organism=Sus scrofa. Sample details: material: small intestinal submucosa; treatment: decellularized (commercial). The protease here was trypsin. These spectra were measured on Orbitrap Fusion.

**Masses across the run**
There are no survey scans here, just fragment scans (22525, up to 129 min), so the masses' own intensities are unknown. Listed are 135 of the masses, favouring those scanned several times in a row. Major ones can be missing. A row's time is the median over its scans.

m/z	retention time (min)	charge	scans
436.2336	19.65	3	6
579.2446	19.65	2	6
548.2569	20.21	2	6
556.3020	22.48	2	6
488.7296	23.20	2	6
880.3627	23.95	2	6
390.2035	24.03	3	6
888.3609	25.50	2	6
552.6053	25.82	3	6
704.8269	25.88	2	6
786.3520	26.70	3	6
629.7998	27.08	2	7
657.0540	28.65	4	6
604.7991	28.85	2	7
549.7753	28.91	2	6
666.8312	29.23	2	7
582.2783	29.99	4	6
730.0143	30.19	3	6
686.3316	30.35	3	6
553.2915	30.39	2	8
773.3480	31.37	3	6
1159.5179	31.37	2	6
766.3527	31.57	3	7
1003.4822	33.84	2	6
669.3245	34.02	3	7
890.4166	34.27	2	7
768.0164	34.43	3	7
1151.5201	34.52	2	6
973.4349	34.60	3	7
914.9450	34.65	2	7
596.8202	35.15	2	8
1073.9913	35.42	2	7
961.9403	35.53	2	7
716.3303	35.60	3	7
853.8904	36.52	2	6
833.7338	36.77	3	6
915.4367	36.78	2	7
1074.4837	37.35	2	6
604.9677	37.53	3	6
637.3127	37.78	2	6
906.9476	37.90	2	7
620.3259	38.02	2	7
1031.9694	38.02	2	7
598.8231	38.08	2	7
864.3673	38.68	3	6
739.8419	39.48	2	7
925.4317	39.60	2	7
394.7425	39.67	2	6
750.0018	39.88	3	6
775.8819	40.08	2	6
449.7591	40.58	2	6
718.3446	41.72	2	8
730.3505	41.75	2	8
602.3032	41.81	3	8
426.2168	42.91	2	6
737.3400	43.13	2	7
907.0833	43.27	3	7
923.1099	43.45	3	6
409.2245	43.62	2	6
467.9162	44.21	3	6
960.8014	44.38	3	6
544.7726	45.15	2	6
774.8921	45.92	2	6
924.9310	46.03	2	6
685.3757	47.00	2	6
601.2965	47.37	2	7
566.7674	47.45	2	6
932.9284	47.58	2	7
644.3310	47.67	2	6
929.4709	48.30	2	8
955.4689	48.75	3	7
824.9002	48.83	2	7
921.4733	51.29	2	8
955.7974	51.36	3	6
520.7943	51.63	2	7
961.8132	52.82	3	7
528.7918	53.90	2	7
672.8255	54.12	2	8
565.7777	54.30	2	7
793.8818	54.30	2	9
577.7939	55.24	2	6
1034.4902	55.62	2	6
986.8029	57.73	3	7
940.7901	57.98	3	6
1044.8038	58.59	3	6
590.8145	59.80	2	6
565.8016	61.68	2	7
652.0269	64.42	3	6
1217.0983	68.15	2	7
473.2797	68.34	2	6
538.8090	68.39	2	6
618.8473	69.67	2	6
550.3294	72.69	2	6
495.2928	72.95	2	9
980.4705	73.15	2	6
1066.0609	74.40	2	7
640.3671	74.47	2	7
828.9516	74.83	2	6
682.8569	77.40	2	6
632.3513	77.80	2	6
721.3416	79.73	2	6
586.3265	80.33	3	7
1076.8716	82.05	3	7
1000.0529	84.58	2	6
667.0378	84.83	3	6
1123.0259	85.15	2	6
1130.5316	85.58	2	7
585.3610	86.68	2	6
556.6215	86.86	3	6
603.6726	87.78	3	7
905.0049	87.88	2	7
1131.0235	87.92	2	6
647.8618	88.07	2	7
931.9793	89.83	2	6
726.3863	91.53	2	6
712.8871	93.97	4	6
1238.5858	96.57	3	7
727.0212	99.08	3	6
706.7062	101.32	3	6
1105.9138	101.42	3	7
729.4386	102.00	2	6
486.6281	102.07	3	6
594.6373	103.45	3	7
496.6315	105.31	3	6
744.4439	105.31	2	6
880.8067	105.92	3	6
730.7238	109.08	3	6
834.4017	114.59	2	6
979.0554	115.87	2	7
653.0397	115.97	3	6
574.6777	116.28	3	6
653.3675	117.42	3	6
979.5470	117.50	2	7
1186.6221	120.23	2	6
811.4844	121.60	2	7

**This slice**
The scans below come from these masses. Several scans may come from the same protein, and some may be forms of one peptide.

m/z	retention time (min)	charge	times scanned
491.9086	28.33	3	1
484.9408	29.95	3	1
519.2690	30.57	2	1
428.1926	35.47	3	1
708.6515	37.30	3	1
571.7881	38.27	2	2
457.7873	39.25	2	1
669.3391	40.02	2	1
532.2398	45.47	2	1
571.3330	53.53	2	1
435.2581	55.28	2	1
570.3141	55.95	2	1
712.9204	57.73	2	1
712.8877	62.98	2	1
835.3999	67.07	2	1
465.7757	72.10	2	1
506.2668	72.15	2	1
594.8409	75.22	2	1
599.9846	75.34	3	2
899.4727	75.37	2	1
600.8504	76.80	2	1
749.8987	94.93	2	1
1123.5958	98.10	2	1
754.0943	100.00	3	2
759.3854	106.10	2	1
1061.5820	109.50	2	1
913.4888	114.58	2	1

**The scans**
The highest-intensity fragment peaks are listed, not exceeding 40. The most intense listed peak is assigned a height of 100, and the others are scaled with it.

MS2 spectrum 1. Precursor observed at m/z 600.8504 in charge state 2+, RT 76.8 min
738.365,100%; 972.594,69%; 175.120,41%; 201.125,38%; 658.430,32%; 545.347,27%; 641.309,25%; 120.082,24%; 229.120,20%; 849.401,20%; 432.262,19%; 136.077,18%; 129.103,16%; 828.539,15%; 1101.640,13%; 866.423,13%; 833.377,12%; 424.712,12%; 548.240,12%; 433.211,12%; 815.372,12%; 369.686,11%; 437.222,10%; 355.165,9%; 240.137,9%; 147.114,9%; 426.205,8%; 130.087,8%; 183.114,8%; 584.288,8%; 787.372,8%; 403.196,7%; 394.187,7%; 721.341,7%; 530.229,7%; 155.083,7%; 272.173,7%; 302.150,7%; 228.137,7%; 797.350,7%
Labelled peaks: {"175.120": "y1+", "432.262": "y4+", "545.347": "y5+", "658.430": "y6+", "828.539": "y8+", "972.594": "y10+", "1101.640": "y11+", "229.120": "b2+", "355.165": "b4-H2O+", "201.125": "a2+"}
Candidate peptides: {"VEGSGLLLGSLR": 0.99}
Protein: protein-glutamine gamma-glutamyltransferase (A0A8D1DZG0)

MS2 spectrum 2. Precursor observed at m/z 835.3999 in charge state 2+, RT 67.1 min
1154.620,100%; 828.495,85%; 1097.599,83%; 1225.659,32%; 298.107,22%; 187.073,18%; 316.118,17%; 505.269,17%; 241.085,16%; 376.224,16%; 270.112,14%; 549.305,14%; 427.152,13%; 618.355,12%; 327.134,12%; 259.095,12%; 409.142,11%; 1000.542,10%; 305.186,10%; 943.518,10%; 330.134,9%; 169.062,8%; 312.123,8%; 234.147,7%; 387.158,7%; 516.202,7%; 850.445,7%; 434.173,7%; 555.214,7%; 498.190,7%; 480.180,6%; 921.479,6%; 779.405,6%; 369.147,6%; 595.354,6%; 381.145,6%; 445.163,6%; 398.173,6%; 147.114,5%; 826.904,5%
Labelled peaks: {"147.114": "y1+", "234.147": "y2+", "305.186": "y3+", "376.224": "y4+", "505.269": "y5+", "618.355": "y6+", "828.495": "y8+", "943.518": "y9+", "1000.542": "y10+", "1097.599": "y11+", "549.305": "y11++", "1154.620": "y12+", "1225.659": "y13+", "187.073": "b2+", "316.118": "b3+", "445.163": "b4+", "516.202": "b5+", "169.062": "b2-H2O+", "298.107": "b3-H2O+", "427.152": "b4-H2O+", "498.190": "b5-H2O+", "555.214": "b6-H2O+", "826.904": "precursor-NH3++", "241.085": "int(EE-H2O)", "259.095": "int(EE)", "270.112": "int(PGD)", "312.123": "int(EEA-H2O)", "327.134": "int(GPGD)", "330.134": "int(EEA)", "387.158": "int(GEEA)", "595.354": "int(PLLEAA)"}
Candidate peptides: {"EGEEAGPGDPLLEAASK": 0.99}
Protein: Hsp90 co-chaperone Cdc37 (CDC37, A0A8D0TK45)

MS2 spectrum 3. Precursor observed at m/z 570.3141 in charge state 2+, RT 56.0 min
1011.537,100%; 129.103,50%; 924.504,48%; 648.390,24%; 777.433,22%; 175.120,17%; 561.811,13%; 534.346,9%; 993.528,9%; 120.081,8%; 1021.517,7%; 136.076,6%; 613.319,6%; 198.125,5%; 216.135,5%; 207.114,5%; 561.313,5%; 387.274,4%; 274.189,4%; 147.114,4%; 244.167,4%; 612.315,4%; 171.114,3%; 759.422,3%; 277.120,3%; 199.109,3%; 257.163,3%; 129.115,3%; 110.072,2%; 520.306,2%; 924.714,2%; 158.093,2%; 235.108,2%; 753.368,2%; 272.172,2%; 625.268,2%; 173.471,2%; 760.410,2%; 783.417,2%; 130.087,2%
Labelled peaks: {"175.120": "y1+", "274.189": "y2+", "387.274": "y3+", "534.346": "y4+", "648.390": "y5+", "777.433": "y6+", "924.504": "y7+", "1011.537": "y8+", "216.135": "b2+", "753.368": "b6+", "158.093": "y1-NH3+", "257.163": "y2-NH3+", "759.422": "y6-H2O+", "760.410": "y6-NH3+", "993.528": "y8-H2O+", "198.125": "b2-H2O+", "199.109": "b2-NH3+", "561.313": "precursor-H2O++", "561.811": "precursor-NH3++", "207.114": "int(SF-CO)", "235.108": "int(SF)", "277.120": "int(FE)", "120.081": "F immonium", "129.115": "R immonium"}
Candidate peptides: {"KSFENFIVR": 0.99}
Protein: Serpin domain-containing protein (LOC396684, F1SCC7)

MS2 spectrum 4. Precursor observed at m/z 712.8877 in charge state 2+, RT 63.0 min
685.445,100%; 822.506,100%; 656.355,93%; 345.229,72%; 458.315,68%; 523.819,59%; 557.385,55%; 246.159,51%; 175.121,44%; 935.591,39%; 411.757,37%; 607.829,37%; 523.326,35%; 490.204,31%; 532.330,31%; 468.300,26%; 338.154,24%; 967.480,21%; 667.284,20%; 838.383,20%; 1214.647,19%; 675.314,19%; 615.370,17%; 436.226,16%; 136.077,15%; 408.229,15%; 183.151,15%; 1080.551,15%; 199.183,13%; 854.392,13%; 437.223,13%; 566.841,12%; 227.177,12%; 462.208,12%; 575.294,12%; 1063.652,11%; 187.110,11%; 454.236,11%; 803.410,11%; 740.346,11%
Labelled peaks: {"175.121": "y1+", "246.159": "y2+", "345.229": "y3+", "458.315": "y4+", "557.385": "y5+", "685.445": "y6+", "822.506": "y7+", "411.757": "y7++", "935.591": "y8+", "468.300": "y8++", "1063.652": "y9+", "532.330": "y9++", "1214.647": "y10+", "607.829": "y10++", "656.355": "y11++", "490.204": "b4+", "740.346": "b6+", "967.480": "b8+", "523.819": "y9-NH3++", "183.151": "a2+", "462.208": "a4+"}
Candidate peptides: {"LPC(triox)QLHQVIVAR": 0.90}
Protein: Calpain-2 catalytic subunit (A0A8D1V4E1)

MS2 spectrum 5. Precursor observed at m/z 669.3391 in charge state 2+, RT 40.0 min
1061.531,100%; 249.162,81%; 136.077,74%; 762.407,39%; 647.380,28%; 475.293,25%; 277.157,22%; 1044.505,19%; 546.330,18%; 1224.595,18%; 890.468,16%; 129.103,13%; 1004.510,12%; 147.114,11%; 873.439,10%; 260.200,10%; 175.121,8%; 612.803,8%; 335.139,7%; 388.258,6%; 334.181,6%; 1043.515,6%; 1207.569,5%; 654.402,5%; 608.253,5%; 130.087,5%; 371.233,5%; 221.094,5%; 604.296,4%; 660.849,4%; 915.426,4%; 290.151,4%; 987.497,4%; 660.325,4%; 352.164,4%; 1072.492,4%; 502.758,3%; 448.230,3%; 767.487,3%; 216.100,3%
Labelled peaks: {"147.114": "y1+", "260.200": "y2+", "388.258": "y3+", "475.293": "y4+", "546.330": "y5+", "647.380": "y6+", "762.407": "y7+", "890.468": "y8+", "1004.510": "y9+", "502.758": "y9++", "1061.531": "y10+", "1224.595": "y11+", "612.803": "y11++", "277.157": "b2+", "334.181": "b3+", "129.103": "y1-H2O+", "130.087": "y1-NH3+", "371.233": "y3-NH3+", "873.439": "y8-NH3+", "1043.515": "y10-H2O+", "1044.505": "y10-NH3+", "1207.569": "y11-NH3+", "249.162": "a2+", "216.100": "int(SQ)", "221.094": "int(YG)", "335.139": "int(YGN)", "136.077": "Y immonium"}
Candidate peptides: {"IYGNQDTASQLK": 0.99}
Protein: Inter-alpha-trypsin inhibitor heavy chain H2 (ITIH2, O02668)

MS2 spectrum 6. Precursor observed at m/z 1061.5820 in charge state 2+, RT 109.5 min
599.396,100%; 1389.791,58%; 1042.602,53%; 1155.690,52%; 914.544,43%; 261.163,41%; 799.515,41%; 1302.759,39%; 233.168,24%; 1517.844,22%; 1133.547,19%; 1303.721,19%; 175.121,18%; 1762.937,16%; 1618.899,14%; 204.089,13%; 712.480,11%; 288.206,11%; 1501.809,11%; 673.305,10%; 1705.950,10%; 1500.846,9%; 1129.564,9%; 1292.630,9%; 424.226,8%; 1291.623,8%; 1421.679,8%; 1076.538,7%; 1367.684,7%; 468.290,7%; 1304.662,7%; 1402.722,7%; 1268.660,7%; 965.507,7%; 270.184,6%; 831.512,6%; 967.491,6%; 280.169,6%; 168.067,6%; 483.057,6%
Labelled peaks: {"175.121": "y1+", "288.206": "y2+", "599.396": "y5+", "712.480": "y6+", "799.515": "y7+", "914.544": "y8+", "1042.602": "y9+", "1155.690": "y10+", "1302.759": "y11+", "1389.791": "y12+", "1517.844": "y13+", "1618.899": "y14+", "1705.950": "y15+", "1762.937": "y16+", "261.163": "b2+", "967.491": "b9+", "233.168": "a2+"}
Candidate peptides: {"LFVGSTQSFLQDSLPTLLR": 0.99}
Protein: Hemicentin-2 (HMCN2, F1S0Y1)

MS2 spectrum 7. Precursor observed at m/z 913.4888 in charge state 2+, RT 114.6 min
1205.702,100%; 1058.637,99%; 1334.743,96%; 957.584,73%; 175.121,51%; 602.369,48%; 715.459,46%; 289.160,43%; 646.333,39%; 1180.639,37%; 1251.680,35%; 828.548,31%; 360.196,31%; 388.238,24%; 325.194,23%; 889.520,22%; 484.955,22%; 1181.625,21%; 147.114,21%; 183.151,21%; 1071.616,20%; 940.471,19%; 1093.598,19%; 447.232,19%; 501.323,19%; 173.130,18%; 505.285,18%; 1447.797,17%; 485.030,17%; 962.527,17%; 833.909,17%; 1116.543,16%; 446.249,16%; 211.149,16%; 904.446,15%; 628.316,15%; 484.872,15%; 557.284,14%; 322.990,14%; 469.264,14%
Labelled peaks: {"175.121": "y1+", "289.160": "y2+", "388.238": "y3+", "501.323": "y4+", "602.369": "y5+", "715.459": "y6+", "828.548": "y7+", "957.584": "y8+", "1058.637": "y9+", "1205.702": "y10+", "1334.743": "y11+", "1447.797": "y12+"}
Candidate peptides: {"FGSSLEFTELLTLVNR": 0.99}
Protein: Caspase-6 (CASP6, A0A8D1FVV0)

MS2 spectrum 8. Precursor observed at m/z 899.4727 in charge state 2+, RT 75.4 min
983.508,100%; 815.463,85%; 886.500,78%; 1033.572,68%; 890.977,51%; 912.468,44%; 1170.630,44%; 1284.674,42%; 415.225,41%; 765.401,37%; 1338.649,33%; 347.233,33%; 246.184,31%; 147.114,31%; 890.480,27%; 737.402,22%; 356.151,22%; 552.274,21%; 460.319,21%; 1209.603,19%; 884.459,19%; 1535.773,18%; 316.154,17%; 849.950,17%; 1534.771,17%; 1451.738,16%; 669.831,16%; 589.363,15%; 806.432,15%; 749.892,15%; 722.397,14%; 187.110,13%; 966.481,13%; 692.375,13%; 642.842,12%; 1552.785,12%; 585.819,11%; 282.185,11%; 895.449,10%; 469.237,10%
Labelled peaks: {"147.114": "y1+", "246.184": "y2+", "347.233": "y3+", "460.319": "y4+", "589.363": "y5+", "815.463": "y7+", "886.500": "y8+", "1033.572": "y9+", "1170.630": "y10+", "585.819": "y10++", "1284.674": "y11+", "642.842": "y11++", "692.375": "y12++", "749.892": "y13++", "806.432": "y14++", "849.950": "y15++", "187.110": "b2+", "415.225": "b4+", "765.401": "b7+", "912.468": "b8+", "983.508": "b9+", "1209.603": "b11+", "1338.649": "b12+", "669.831": "b12++", "1451.738": "b13+", "1552.785": "b14+", "282.185": "b3-H2O+", "895.449": "b8-NH3+", "966.481": "b9-NH3+", "1534.771": "b14-H2O+", "737.402": "a7+", "890.480": "precursor-H2O++", "890.977": "precursor-NH3++", "316.154": "int(SLD)", "356.151": "int(PEE)", "469.237": "int(PEEL)", "1535.773": "b14-H2O+ 13C"}
Candidate peptides: {"VSLDVNHFAPEELTVK": 0.99}
Protein: Heat shock protein beta-1 (HSPB1, Q5S1U1)

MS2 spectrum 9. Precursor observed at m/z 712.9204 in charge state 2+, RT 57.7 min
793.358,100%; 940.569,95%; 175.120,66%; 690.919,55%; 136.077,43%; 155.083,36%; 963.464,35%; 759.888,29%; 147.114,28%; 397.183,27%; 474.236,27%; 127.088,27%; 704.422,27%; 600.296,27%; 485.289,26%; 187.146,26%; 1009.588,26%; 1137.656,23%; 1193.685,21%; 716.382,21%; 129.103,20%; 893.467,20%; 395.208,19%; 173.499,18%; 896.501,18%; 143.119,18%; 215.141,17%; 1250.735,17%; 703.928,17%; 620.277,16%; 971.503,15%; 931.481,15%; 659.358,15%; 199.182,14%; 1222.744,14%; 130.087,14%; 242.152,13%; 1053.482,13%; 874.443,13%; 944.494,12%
Labelled peaks: {"175.120": "y1+", "940.569": "y8+", "215.141": "b2+", "485.289": "b4+", "896.501": "b8+", "1009.588": "b9+", "1137.656": "b10+", "1250.735": "b11+", "1193.685": "y10-NH3+", "187.146": "a2+", "1222.744": "a11+", "703.928": "precursor-H2O++", "704.422": "precursor-NH3++"}
Candidate peptides: {"TLNRPSNLLQLR": 0.99}
Protein: Serpin domain-containing protein (LOC396684, F1SCC7)

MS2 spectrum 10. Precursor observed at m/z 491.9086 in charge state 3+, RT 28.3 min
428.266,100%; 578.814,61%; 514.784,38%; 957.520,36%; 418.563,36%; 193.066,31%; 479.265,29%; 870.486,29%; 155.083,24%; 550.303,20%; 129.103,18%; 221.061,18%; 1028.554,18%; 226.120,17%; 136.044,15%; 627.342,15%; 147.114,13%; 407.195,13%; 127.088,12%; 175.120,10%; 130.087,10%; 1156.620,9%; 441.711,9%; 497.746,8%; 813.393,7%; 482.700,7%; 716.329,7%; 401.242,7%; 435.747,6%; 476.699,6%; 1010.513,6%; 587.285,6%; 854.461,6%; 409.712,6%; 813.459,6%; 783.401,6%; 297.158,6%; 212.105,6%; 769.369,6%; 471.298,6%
Labelled peaks: {"147.114": "y1+", "471.298": "y4+", "813.459": "y7+", "870.486": "y8+", "435.747": "y8++", "957.520": "y9+", "479.265": "y9++", "1028.554": "y10+", "514.784": "y10++", "550.303": "y11++", "1156.620": "y12+", "578.814": "y12++", "627.342": "y13++", "418.563": "y13+++", "221.061": "b2+", "129.103": "y1-H2O+", "130.087": "y1-NH3+", "136.044": "a1+", "193.066": "a2+", "127.088": "int(GP-CO)", "155.083": "int(GP)", "212.105": "int(PN)", "226.120": "int(PGA)", "297.158": "int(PGAA)"}
Candidate peptides: {"M(diox)GPGAASGGERPNLK": 0.85}
Protein: Ras-related protein Rab-1B (RAB1B, Q06AU7)

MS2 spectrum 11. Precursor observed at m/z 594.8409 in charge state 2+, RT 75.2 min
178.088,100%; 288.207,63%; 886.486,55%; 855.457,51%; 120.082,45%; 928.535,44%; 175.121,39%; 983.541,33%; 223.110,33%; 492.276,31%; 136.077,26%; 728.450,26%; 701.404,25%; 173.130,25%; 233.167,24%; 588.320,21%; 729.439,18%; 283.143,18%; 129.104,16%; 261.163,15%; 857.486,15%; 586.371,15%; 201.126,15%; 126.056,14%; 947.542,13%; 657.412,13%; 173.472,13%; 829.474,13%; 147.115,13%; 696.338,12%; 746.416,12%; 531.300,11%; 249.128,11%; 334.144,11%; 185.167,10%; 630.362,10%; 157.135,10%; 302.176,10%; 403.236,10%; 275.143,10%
Labelled peaks: {"175.121": "y1+", "586.371": "y5+", "657.412": "y6+", "728.450": "y7+", "857.486": "y8+", "928.535": "y9+", "261.163": "b2+", "233.167": "a2+", "120.082": "F immonium"}
Candidate peptides: {"LFAEAAAVLQR": 0.99}
Protein: E3 ubiquitin-protein ligase TRIM47 (TRIM47, A0A4X1V003)

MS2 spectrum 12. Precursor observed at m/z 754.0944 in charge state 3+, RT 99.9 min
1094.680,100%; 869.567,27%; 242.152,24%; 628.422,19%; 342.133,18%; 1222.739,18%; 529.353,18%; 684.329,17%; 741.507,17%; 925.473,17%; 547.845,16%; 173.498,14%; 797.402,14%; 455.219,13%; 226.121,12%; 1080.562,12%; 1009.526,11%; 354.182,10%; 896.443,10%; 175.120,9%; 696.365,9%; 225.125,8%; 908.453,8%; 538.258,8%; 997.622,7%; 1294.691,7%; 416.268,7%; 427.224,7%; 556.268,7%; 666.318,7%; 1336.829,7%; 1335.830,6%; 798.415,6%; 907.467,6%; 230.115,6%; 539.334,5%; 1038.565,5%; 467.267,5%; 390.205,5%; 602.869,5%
Labelled peaks: {"175.120": "y1+", "416.268": "y3+", "529.353": "y4+", "628.422": "y5+", "741.507": "y6+", "869.567": "y7+", "997.622": "y8+", "1094.680": "y9+", "547.845": "y9++", "1222.739": "y10+", "1335.830": "y11+", "242.152": "b2+", "696.365": "b6+", "925.473": "b8+", "1038.565": "b9+", "539.334": "y9-NH3++", "225.125": "b2-NH3+", "907.467": "b8-H2O+", "908.453": "b8-NH3+", "226.121": "int(QP)", "230.115": "int(TQ)", "342.133": "int(PED)", "354.182": "int(QPQ)", "455.219": "int(PEDI)", "467.267": "int(QIQP)", "556.268": "int(PEDIT)", "684.329": "int(PEDITQ)", "1336.829": "y11+ 13C"}
Candidate peptides: {"LQPEDITQIQPQQLVLQLR": 0.99}
Protein: Integrin beta-1 (ITGB1, Q9GLP0)

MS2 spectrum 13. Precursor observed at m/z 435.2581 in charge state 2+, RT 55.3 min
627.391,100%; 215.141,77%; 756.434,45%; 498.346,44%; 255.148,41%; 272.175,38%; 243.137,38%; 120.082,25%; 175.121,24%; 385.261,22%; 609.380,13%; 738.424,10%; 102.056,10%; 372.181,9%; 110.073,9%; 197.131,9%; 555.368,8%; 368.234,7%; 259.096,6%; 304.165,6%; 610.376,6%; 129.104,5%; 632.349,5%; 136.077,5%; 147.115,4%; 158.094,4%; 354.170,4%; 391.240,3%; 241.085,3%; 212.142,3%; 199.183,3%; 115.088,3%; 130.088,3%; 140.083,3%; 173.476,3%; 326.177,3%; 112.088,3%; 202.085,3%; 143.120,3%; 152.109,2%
Labelled peaks: {"175.121": "y1+", "272.175": "y2+", "385.261": "y3+", "498.346": "y4+", "627.391": "y5+", "756.434": "y6+", "243.137": "b2+", "372.181": "b3+", "158.094": "y1-NH3+", "255.148": "y2-NH3+", "368.234": "y3-NH3+", "609.380": "y5-H2O+", "738.424": "y6-H2O+", "354.170": "b3-H2O+", "215.141": "a2+", "241.085": "int(EE-H2O)", "259.096": "int(EE)", "102.056": "E immonium", "112.088": "R-NH3 immonium"}
Candidate peptides: {"LEEILPR": 0.99}
Protein: Serpin domain-containing protein (LOC396684, F1SCC7)

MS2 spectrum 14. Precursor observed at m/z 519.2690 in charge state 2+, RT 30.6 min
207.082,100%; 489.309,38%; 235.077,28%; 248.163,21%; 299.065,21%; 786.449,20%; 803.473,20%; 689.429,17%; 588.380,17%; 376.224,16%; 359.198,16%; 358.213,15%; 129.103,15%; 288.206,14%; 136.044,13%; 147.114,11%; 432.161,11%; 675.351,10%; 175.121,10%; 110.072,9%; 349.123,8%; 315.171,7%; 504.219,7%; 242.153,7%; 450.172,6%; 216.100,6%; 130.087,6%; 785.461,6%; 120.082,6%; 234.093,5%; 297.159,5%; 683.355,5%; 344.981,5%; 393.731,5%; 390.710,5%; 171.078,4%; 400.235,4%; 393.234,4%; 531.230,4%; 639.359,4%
Labelled peaks: {"147.114": "y1+", "248.163": "y2+", "376.224": "y3+", "489.309": "y4+", "588.380": "y5+", "689.429": "y6+", "803.473": "y7+", "235.077": "b2+", "349.123": "b3+", "450.172": "b4+", "129.103": "y1-H2O+", "130.087": "y1-NH3+", "358.213": "y3-H2O+", "359.198": "y3-NH3+", "785.461": "y7-H2O+", "786.449": "y7-NH3+", "393.234": "y7-H2O++", "393.731": "y7-NH3++", "432.161": "b4-H2O+", "531.230": "b5-H2O+", "136.044": "a1+", "207.082": "a2+", "216.100": "int(NT)", "242.153": "int(IQ)", "297.159": "int(NTV-H2O)", "315.171": "int(NTV)"}
Candidate peptides: {"M(diox)ANTVIQTK": 0.90}
Protein: Inter-alpha-trypsin inhibitor heavy chain H2 (ITIH2, O02668)

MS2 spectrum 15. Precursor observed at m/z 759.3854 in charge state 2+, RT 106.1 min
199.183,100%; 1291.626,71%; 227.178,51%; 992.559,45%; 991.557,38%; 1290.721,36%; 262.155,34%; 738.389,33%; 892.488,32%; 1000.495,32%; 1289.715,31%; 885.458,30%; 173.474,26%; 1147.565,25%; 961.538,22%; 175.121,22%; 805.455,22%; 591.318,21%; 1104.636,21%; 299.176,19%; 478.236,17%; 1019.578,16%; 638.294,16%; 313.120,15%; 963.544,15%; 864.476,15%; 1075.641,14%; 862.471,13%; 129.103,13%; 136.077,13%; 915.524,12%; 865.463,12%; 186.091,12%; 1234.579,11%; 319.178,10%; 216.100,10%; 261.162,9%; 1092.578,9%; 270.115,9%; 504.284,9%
Labelled peaks: {"175.121": "y1+", "262.155": "y2+", "478.236": "y4+", "591.318": "y5+", "738.389": "y6+", "885.458": "y7+", "1000.495": "y8+", "1147.565": "y9+", "1234.579": "y10+", "1291.626": "y11+", "227.178": "b2+", "199.183": "a2+"}
Candidate peptides: {"LLGSFDFFITDSR": 0.99}
Protein: Ribosomal L1 domain-containing protein 1 (A0A480UQ78)

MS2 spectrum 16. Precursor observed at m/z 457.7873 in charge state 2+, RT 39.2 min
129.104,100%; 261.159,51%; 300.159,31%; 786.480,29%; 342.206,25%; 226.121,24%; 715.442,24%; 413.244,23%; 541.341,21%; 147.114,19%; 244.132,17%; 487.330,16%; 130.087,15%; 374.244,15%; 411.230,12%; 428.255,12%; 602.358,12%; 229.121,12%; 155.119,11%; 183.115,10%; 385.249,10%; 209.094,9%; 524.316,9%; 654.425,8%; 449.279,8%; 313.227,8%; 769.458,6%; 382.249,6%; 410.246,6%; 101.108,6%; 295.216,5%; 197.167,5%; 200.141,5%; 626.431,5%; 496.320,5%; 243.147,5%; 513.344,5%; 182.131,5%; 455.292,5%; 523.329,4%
Labelled peaks: {"147.114": "y1+", "261.159": "y2+", "374.244": "y3+", "487.330": "y4+", "602.358": "y5+", "715.442": "y6+", "786.480": "y7+", "200.141": "b2+", "313.227": "b3+", "428.255": "b4+", "541.341": "b5+", "654.425": "b6+", "129.104": "y1-H2O+", "130.087": "y1-NH3+", "243.147": "y2-H2O+", "244.132": "y2-NH3+", "769.458": "y7-NH3+", "182.131": "b2-H2O+", "183.115": "b2-NH3+", "295.216": "b3-H2O+", "410.246": "b4-H2O+", "411.230": "b4-NH3+", "523.329": "b5-H2O+", "524.316": "b5-NH3+", "101.108": "a1+", "513.344": "a5+", "626.431": "a6+", "449.279": "precursor-NH3++", "229.121": "int(LD)", "300.159": "int(ALD)", "342.206": "int(LDL)", "413.244": "int(ALDL)", "455.292": "int(LDLI)"}
Candidate peptides: {"KALDLINK": 0.99}
Protein: Histidine-rich glycoprotein (A0A8D1ISJ5)

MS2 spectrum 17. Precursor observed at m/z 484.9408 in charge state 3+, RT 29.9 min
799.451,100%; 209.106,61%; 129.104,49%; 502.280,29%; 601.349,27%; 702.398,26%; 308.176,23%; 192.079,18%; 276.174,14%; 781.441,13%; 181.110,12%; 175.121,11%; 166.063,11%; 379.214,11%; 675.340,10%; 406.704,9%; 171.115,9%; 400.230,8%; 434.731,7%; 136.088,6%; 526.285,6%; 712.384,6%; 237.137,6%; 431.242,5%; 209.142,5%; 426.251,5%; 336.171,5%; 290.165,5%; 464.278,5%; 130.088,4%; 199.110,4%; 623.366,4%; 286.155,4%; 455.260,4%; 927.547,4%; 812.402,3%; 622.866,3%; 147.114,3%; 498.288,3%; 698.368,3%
Labelled peaks: {"175.121": "y1+", "431.242": "y3+", "502.280": "y4+", "601.349": "y5+", "702.398": "y6+", "799.451": "y7+", "400.230": "y7++", "927.547": "y8+", "464.278": "y8++", "622.866": "y11++", "209.106": "b2+", "308.176": "b3+", "379.214": "b4+", "526.285": "b5+", "286.155": "y2-NH3+", "781.441": "y7-H2O+", "290.165": "b3-H2O+", "181.110": "a2+", "498.288": "a5+", "171.115": "int(VA)", "199.110": "int(PT)", "209.142": "int(HV-CO)", "237.137": "int(HV)", "276.174": "int(FK)", "623.366": "y11++ 13C"}
Candidate peptides: {"AHVAFKPTVAQQR": 0.99}
Protein: Inter-alpha-trypsin inhibitor heavy chain H2 (ITIH2, O02668)

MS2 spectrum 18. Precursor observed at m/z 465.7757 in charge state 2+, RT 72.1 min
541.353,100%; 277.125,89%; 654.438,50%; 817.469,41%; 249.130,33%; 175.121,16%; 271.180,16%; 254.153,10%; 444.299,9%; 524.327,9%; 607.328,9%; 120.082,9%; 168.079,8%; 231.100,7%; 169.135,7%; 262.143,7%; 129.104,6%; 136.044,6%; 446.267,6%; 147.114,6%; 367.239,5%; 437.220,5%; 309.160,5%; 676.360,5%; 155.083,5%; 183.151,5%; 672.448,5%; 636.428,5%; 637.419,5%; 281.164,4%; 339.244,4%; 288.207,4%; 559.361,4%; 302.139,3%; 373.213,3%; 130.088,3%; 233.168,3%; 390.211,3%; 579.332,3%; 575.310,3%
Labelled peaks: {"175.121": "y1+", "288.207": "y2+", "444.299": "y4+", "541.353": "y5+", "271.180": "y5++", "654.438": "y6+", "817.469": "y7+", "277.125": "b2+", "390.211": "b3+", "524.327": "y5-NH3+", "249.130": "a2+", "155.083": "int(PG)", "254.153": "int(PGV)", "367.239": "int(LPGV)"}
Candidate peptides: {"IM(diox)LPGVLR": 0.45, "LM(diox)IPGVLR": 0.45}
Protein: H/ACA ribonucleoprotein complex subunit DKC1 (A0A8D1AW01)

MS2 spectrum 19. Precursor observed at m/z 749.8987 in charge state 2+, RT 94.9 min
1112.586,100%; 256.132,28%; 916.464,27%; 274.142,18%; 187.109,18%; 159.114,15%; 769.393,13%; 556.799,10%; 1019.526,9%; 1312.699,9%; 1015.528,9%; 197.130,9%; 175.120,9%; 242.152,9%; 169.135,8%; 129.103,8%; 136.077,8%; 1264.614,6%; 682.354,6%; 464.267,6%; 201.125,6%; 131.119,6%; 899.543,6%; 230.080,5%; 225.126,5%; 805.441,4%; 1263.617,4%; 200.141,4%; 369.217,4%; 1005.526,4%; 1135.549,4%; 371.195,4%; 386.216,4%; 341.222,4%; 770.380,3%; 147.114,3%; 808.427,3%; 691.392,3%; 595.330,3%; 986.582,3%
Labelled peaks: {"175.120": "y1+", "595.330": "y5+", "682.354": "y6+", "769.393": "y7+", "916.464": "y8+", "1015.528": "y9+", "1112.586": "y10+", "556.799": "y10++", "1312.699": "y12+", "187.109": "b2+", "274.142": "b3+", "256.132": "b3-H2O+", "369.217": "b4-H2O+", "159.114": "a2+", "169.135": "int(PV-CO)", "197.130": "int(PV)", "201.125": "int(SL)"}
Candidate peptides: {"SVSLPVFSSFVSSR": 0.99}
Protein: Ribosomal L1 domain-containing protein 1 (A0A480UQ78)

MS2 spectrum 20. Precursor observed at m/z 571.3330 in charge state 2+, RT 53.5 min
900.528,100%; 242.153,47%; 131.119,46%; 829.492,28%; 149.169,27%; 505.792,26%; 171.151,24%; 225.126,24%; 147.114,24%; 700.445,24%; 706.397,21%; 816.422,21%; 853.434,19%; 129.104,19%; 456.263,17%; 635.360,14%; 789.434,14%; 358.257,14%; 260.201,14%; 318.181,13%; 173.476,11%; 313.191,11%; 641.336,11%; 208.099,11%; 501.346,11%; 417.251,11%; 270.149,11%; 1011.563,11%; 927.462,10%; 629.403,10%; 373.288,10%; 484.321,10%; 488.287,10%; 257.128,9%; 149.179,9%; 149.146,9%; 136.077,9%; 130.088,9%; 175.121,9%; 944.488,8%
Labelled peaks: {"147.114": "y1+", "260.201": "y2+", "373.288": "y3+", "501.346": "y4+", "629.403": "y5+", "700.445": "y6+", "829.492": "y7+", "900.528": "y8+", "242.153": "b2+", "313.191": "b3+", "641.336": "b6+", "129.104": "y1-H2O+", "130.088": "y1-NH3+", "484.321": "y4-NH3+", "1011.563": "y9-NH3+", "505.792": "y9-H2O++", "225.126": "b2-NH3+", "257.128": "int(QQ)"}
Candidate peptides: {"LQAEAQQLLK": 0.99}
Protein: Hsp90 co-chaperone Cdc37 (CDC37, A0A8D0TK45)
Further peaks fit a co-eluting peptide: SSIM(ox)AFAVGNK (2+, m/z 570.79): y3+ 318.181, y4+ 417.251, y5+ 488.287, y6+ 635.360, y7+ 706.397, y8+ 853.434

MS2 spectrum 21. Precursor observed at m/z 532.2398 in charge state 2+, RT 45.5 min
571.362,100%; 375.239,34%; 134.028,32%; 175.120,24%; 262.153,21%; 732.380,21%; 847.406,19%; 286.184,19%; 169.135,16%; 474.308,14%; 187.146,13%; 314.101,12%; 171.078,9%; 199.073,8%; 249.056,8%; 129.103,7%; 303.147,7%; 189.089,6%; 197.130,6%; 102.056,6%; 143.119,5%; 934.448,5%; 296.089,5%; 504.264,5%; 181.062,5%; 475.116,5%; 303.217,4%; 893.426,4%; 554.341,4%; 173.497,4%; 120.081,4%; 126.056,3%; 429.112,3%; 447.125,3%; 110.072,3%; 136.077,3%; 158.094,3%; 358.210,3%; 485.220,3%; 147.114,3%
Labelled peaks: {"175.120": "y1+", "262.153": "y2+", "375.239": "y3+", "474.308": "y4+", "571.362": "y5+", "286.184": "y5++", "732.380": "y6+", "847.406": "y7+", "934.448": "y8+", "158.094": "y1-NH3+", "358.210": "y3-NH3+", "199.073": "b2-H2O+", "314.101": "b3-H2O+", "475.116": "b4-H2O+", "102.056": "a1+", "189.089": "a2+", "169.135": "int(PV-CO)", "197.130": "int(PV)"}
Candidate peptides: {"ESDC(cm)PVLSR": 0.99}
Protein: Histidine-rich glycoprotein (A0A8D1ISJ5)

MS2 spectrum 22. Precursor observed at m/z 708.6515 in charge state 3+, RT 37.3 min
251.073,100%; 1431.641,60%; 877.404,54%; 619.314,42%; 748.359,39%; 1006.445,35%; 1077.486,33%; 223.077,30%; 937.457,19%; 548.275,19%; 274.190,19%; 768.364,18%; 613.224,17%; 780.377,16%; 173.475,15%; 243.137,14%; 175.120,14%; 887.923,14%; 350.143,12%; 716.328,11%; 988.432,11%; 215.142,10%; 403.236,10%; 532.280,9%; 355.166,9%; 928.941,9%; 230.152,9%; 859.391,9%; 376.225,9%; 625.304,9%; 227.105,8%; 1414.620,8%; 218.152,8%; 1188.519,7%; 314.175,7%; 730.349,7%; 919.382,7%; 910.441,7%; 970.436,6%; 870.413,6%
Labelled peaks: {"175.120": "y1+", "274.190": "y2+", "403.236": "y3+", "532.280": "y4+", "619.314": "y5+", "748.359": "y6+", "877.404": "y7+", "1006.445": "y8+", "1077.486": "y9+", "1431.641": "y12+", "716.328": "y12++", "780.377": "y13++", "887.923": "y15++", "937.457": "y16++", "625.304": "y16+++", "251.073": "b2+", "350.143": "b3+", "730.349": "y6-H2O+", "859.391": "y7-H2O+", "988.432": "y8-H2O+", "1188.519": "y10-NH3+", "1414.620": "y12-NH3+", "928.941": "y16-NH3++", "223.077": "a2+", "227.105": "int(PE)", "230.152": "int(TK)", "355.166": "int(PEQ)"}
Candidate peptides: {"SM(diox)VNTKPEQAEEESEEVR": 0.90}
Protein: Hsp90 co-chaperone Cdc37 (CDC37, A0A8D0TK45)

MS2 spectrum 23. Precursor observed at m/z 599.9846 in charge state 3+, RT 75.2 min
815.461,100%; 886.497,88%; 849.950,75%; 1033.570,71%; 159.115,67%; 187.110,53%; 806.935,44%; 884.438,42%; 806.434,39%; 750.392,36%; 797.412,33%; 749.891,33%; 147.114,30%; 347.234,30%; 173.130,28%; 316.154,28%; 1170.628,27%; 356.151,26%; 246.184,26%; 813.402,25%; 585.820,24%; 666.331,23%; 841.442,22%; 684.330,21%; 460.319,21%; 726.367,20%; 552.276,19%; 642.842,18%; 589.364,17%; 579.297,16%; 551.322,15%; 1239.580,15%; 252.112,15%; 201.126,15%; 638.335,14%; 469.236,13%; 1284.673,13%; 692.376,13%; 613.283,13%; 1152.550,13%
Same neutral mass as scan 8, in a different charge state and at about the same time. The peaks in common include that scan's y10+, y10++, y11+, y11++, y12++, y13++, y14++ and y15++.
Labelled peaks: {"147.114": "y1+", "246.184": "y2+", "347.234": "y3+", "460.319": "y4+", "589.364": "y5+", "815.461": "y7+", "886.497": "y8+", "1033.570": "y9+", "1170.628": "y10+", "585.820": "y10++", "1284.673": "y11+", "642.842": "y11++", "692.376": "y12++", "749.891": "y13++", "806.434": "y14++", "849.950": "y15++", "187.110": "b2+", "726.367": "b13++", "841.442": "y15-NH3++", "159.115": "a2+", "173.130": "int(SL-CO)", "201.126": "int(SL)", "252.112": "int(NH)", "316.154": "int(SLD)", "356.151": "int(PEE)", "469.236": "int(PEEL)", "750.392": "y13++ 13C", "806.935": "y14++ 13C"}
Candidate peptides: {"VSLDVNHFAPEELTVK": 0.99}
Protein: Heat shock protein beta-1 (HSPB1, Q5S1U1)

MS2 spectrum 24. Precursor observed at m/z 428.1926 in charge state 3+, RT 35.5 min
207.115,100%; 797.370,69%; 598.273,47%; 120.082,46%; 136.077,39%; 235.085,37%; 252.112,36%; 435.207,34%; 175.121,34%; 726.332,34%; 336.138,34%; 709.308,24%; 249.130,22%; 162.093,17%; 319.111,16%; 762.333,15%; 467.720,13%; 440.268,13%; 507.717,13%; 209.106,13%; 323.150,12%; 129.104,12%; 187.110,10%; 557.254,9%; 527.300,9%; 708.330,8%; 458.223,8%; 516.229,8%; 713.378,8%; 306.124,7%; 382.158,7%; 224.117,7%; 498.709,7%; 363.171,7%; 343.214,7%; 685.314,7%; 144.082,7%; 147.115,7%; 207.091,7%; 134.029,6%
Labelled peaks: {"175.121": "y1+", "336.138": "y2+", "435.207": "y3+", "598.273": "y4+", "726.332": "y5+", "797.370": "y6+", "467.720": "y7++", "557.254": "b5+", "685.314": "b6+", "319.111": "y2-NH3+", "709.308": "y5-NH3+", "516.229": "y8-NH3++", "207.115": "a2+", "209.106": "int(HA)", "224.117": "int(NH-CO)", "252.112": "int(NH)", "323.150": "int(NHA)", "363.171": "int(AQY)", "120.082": "F immonium", "136.077": "Y immonium"}
Candidate peptides: {"SFNHAQYVC(cm)R": 0.99}
Protein: Proteoglycan 3 (LOC100625180, A0A4X1VK24)

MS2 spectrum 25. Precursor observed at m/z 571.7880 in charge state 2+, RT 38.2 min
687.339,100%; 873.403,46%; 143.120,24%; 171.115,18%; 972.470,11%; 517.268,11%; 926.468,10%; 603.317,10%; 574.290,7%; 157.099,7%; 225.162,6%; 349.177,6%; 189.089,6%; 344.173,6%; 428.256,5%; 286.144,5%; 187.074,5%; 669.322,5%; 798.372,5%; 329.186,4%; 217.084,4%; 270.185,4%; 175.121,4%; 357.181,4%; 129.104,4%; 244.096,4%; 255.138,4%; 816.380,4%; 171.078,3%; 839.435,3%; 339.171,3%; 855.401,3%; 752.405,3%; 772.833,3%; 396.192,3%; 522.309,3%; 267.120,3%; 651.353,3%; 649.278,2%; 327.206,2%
Labelled peaks: no assignments
Candidate peptides: no peptide assigned

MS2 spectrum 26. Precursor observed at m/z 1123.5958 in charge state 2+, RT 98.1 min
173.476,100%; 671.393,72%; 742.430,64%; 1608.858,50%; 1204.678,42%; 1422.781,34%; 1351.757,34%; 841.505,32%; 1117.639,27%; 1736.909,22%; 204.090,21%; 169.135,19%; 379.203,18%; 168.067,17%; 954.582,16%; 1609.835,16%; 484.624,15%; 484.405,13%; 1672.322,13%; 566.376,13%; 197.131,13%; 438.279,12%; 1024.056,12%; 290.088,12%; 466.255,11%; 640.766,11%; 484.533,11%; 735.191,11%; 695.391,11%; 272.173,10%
Labelled peaks: {"671.393": "y7+", "742.430": "y8+", "841.505": "y9+", "954.582": "y10+", "1117.639": "y11+", "1204.678": "y12+", "1351.757": "y13+", "1422.781": "y14+", "1608.858": "y16+", "1736.909": "y17+", "695.391": "b7+", "379.203": "b4-H2O+", "169.135": "int(PV-CO)", "197.131": "int(PV)", "438.279": "int(PVLQ)"}
Candidate peptides: {"EAPVLQGEAFSYLVAPVGGSVR": 0.90}
Protein: Hemicentin-2 (HMCN2, F1S0Y1)

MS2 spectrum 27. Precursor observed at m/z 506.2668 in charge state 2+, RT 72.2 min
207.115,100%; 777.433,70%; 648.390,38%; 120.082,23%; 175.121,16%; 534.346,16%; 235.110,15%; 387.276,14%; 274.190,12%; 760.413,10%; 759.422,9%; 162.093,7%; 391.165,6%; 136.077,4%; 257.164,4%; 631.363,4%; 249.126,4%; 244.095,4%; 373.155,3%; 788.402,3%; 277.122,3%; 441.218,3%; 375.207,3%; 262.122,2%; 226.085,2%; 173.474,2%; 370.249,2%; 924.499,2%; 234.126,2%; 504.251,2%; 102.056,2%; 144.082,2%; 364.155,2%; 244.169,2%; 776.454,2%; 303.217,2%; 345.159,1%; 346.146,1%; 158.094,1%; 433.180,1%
Compared with scan 3, the neutral mass is about 128.09 Da lighter. The peaks in common include that scan's y1+, y2+, y3+, y4+, y5+, y6+ and y7+.
Labelled peaks: {"175.121": "y1+", "274.190": "y2+", "387.276": "y3+", "534.346": "y4+", "648.390": "y5+", "777.433": "y6+", "924.499": "y7+", "235.110": "b2+", "364.155": "b3+", "158.094": "y1-NH3+", "257.164": "y2-NH3+", "370.249": "y3-NH3+", "631.363": "y5-NH3+", "759.422": "y6-H2O+", "760.413": "y6-NH3+", "346.146": "b3-H2O+", "207.115": "a2+", "226.085": "int(EN-H2O)", "234.126": "int(NF-CO)", "244.095": "int(EN)", "249.126": "int(FE-CO)", "262.122": "int(NF)", "277.122": "int(FE)", "373.155": "int(FEN-H2O)", "375.207": "int(NFI)", "391.165": "int(FEN)", "504.251": "int(ENFI)", "102.056": "E immonium", "120.082": "F immonium"}
Candidate peptides: {"SFENFIVR": 0.99}
Protein: Serpin domain-containing protein (LOC396684, F1SCC7)

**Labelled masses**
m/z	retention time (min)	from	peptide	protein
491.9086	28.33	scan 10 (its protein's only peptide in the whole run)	M(diox)GPGAASGGERPNLK	RAB1B (rests on one peptide)
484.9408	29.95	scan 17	AHVAFKPTVAQQR	ITIH2
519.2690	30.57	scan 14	M(diox)ANTVIQTK	ITIH2
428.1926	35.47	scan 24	SFNHAQYVC(cm)R	Proteoglycan 3 (A0A4X1VK24)
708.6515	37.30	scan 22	SM(diox)VNTKPEQAEEESEEVR	CDC37
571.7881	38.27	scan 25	unknown	-
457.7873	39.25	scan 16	KALDLINK	Histidine-rich glycoprotein (A0A8D1ISJ5)
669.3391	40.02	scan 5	IYGNQDTASQLK	ITIH2
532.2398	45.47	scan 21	ESDC(cm)PVLSR	Histidine-rich glycoprotein (A0A8D1ISJ5)
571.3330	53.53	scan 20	LQAEAQQLLK	CDC37
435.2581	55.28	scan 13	LEEILPR	Serpin domain-containing protein (F1SCC7)
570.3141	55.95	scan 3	KSFENFIVR	Serpin domain-containing protein (F1SCC7)
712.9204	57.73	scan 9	TLNRPSNLLQLR	Serpin domain-containing protein (F1SCC7)
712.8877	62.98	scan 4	LPC(triox)QLHQVIVAR	Calpain-2 catalytic subunit (A0A8D1V4E1)
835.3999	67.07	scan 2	EGEEAGPGDPLLEAASK	CDC37
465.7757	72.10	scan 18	IM(diox)LPGVLR (I or L uncertain)	H/ACA ribonucleoprotein complex subunit DKC1 (A0A8D1AW01)
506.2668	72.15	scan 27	SFENFIVR	Serpin domain-containing protein (F1SCC7)
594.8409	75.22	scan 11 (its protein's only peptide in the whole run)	LFAEAAAVLQR	TRIM47 (rests on one peptide)
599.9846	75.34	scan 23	VSLDVNHFAPEELTVK	HSPB1
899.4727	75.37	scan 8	VSLDVNHFAPEELTVK	HSPB1
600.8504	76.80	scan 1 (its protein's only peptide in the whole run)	VEGSGLLLGSLR	protein-glutamine gamma-glutamyltransferase (A0A8D1DZG0) (rests on one peptide)
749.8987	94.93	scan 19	SVSLPVFSSFVSSR	Ribosomal L1 domain-containing protein 1 (A0A480UQ78)
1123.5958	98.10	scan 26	EAPVLQGEAFSYLVAPVGGSVR	HMCN2
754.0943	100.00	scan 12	LQPEDITQIQPQQLVLQLR	ITGB1
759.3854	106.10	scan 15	LLGSFDFFITDSR	Ribosomal L1 domain-containing protein 1 (A0A480UQ78)
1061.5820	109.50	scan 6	LFVGSTQSFLQDSLPTLLR	HMCN2
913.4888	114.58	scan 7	FGSSLEFTELLTLVNR	CASP6

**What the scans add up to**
- Scans 2, 20 and 22: 3 peptides of Hsp90 co-chaperone Cdc37 (CDC37, A0A8D0TK45). These scans cover residues 86-95, 129-146 and 355-371 of its 380 residues.
- Scans 3, 9, 13 and 27: 4 peptides of Serpin domain-containing protein (LOC396684, F1SCC7). These scans cover residues 168-179, 355-361 and 414-422 of its 451 residues.
- Scans 5, 14 and 17: 3 peptides of Inter-alpha-trypsin inhibitor heavy chain H2 (ITIH2, O02668). These scans cover residues 74-82, 236-248 and 465-476 of its 935 residues.
- Scans 6 and 26: 2 peptides of Hemicentin-2 (HMCN2, F1S0Y1). These scans cover residues 4198-4219 and 4529-4547 of its 5047 residues.
- Scans 15 and 19: 2 peptides of Ribosomal L1 domain-containing protein 1 (A0A480UQ78). These scans cover residues 147-159 and 257-270 of its 493 residues.
- Scans 16 and 21: 2 peptides of Histidine-rich glycoprotein (A0A8D1ISJ5). These scans cover residues 36-43 and 78-86 of its 561 residues.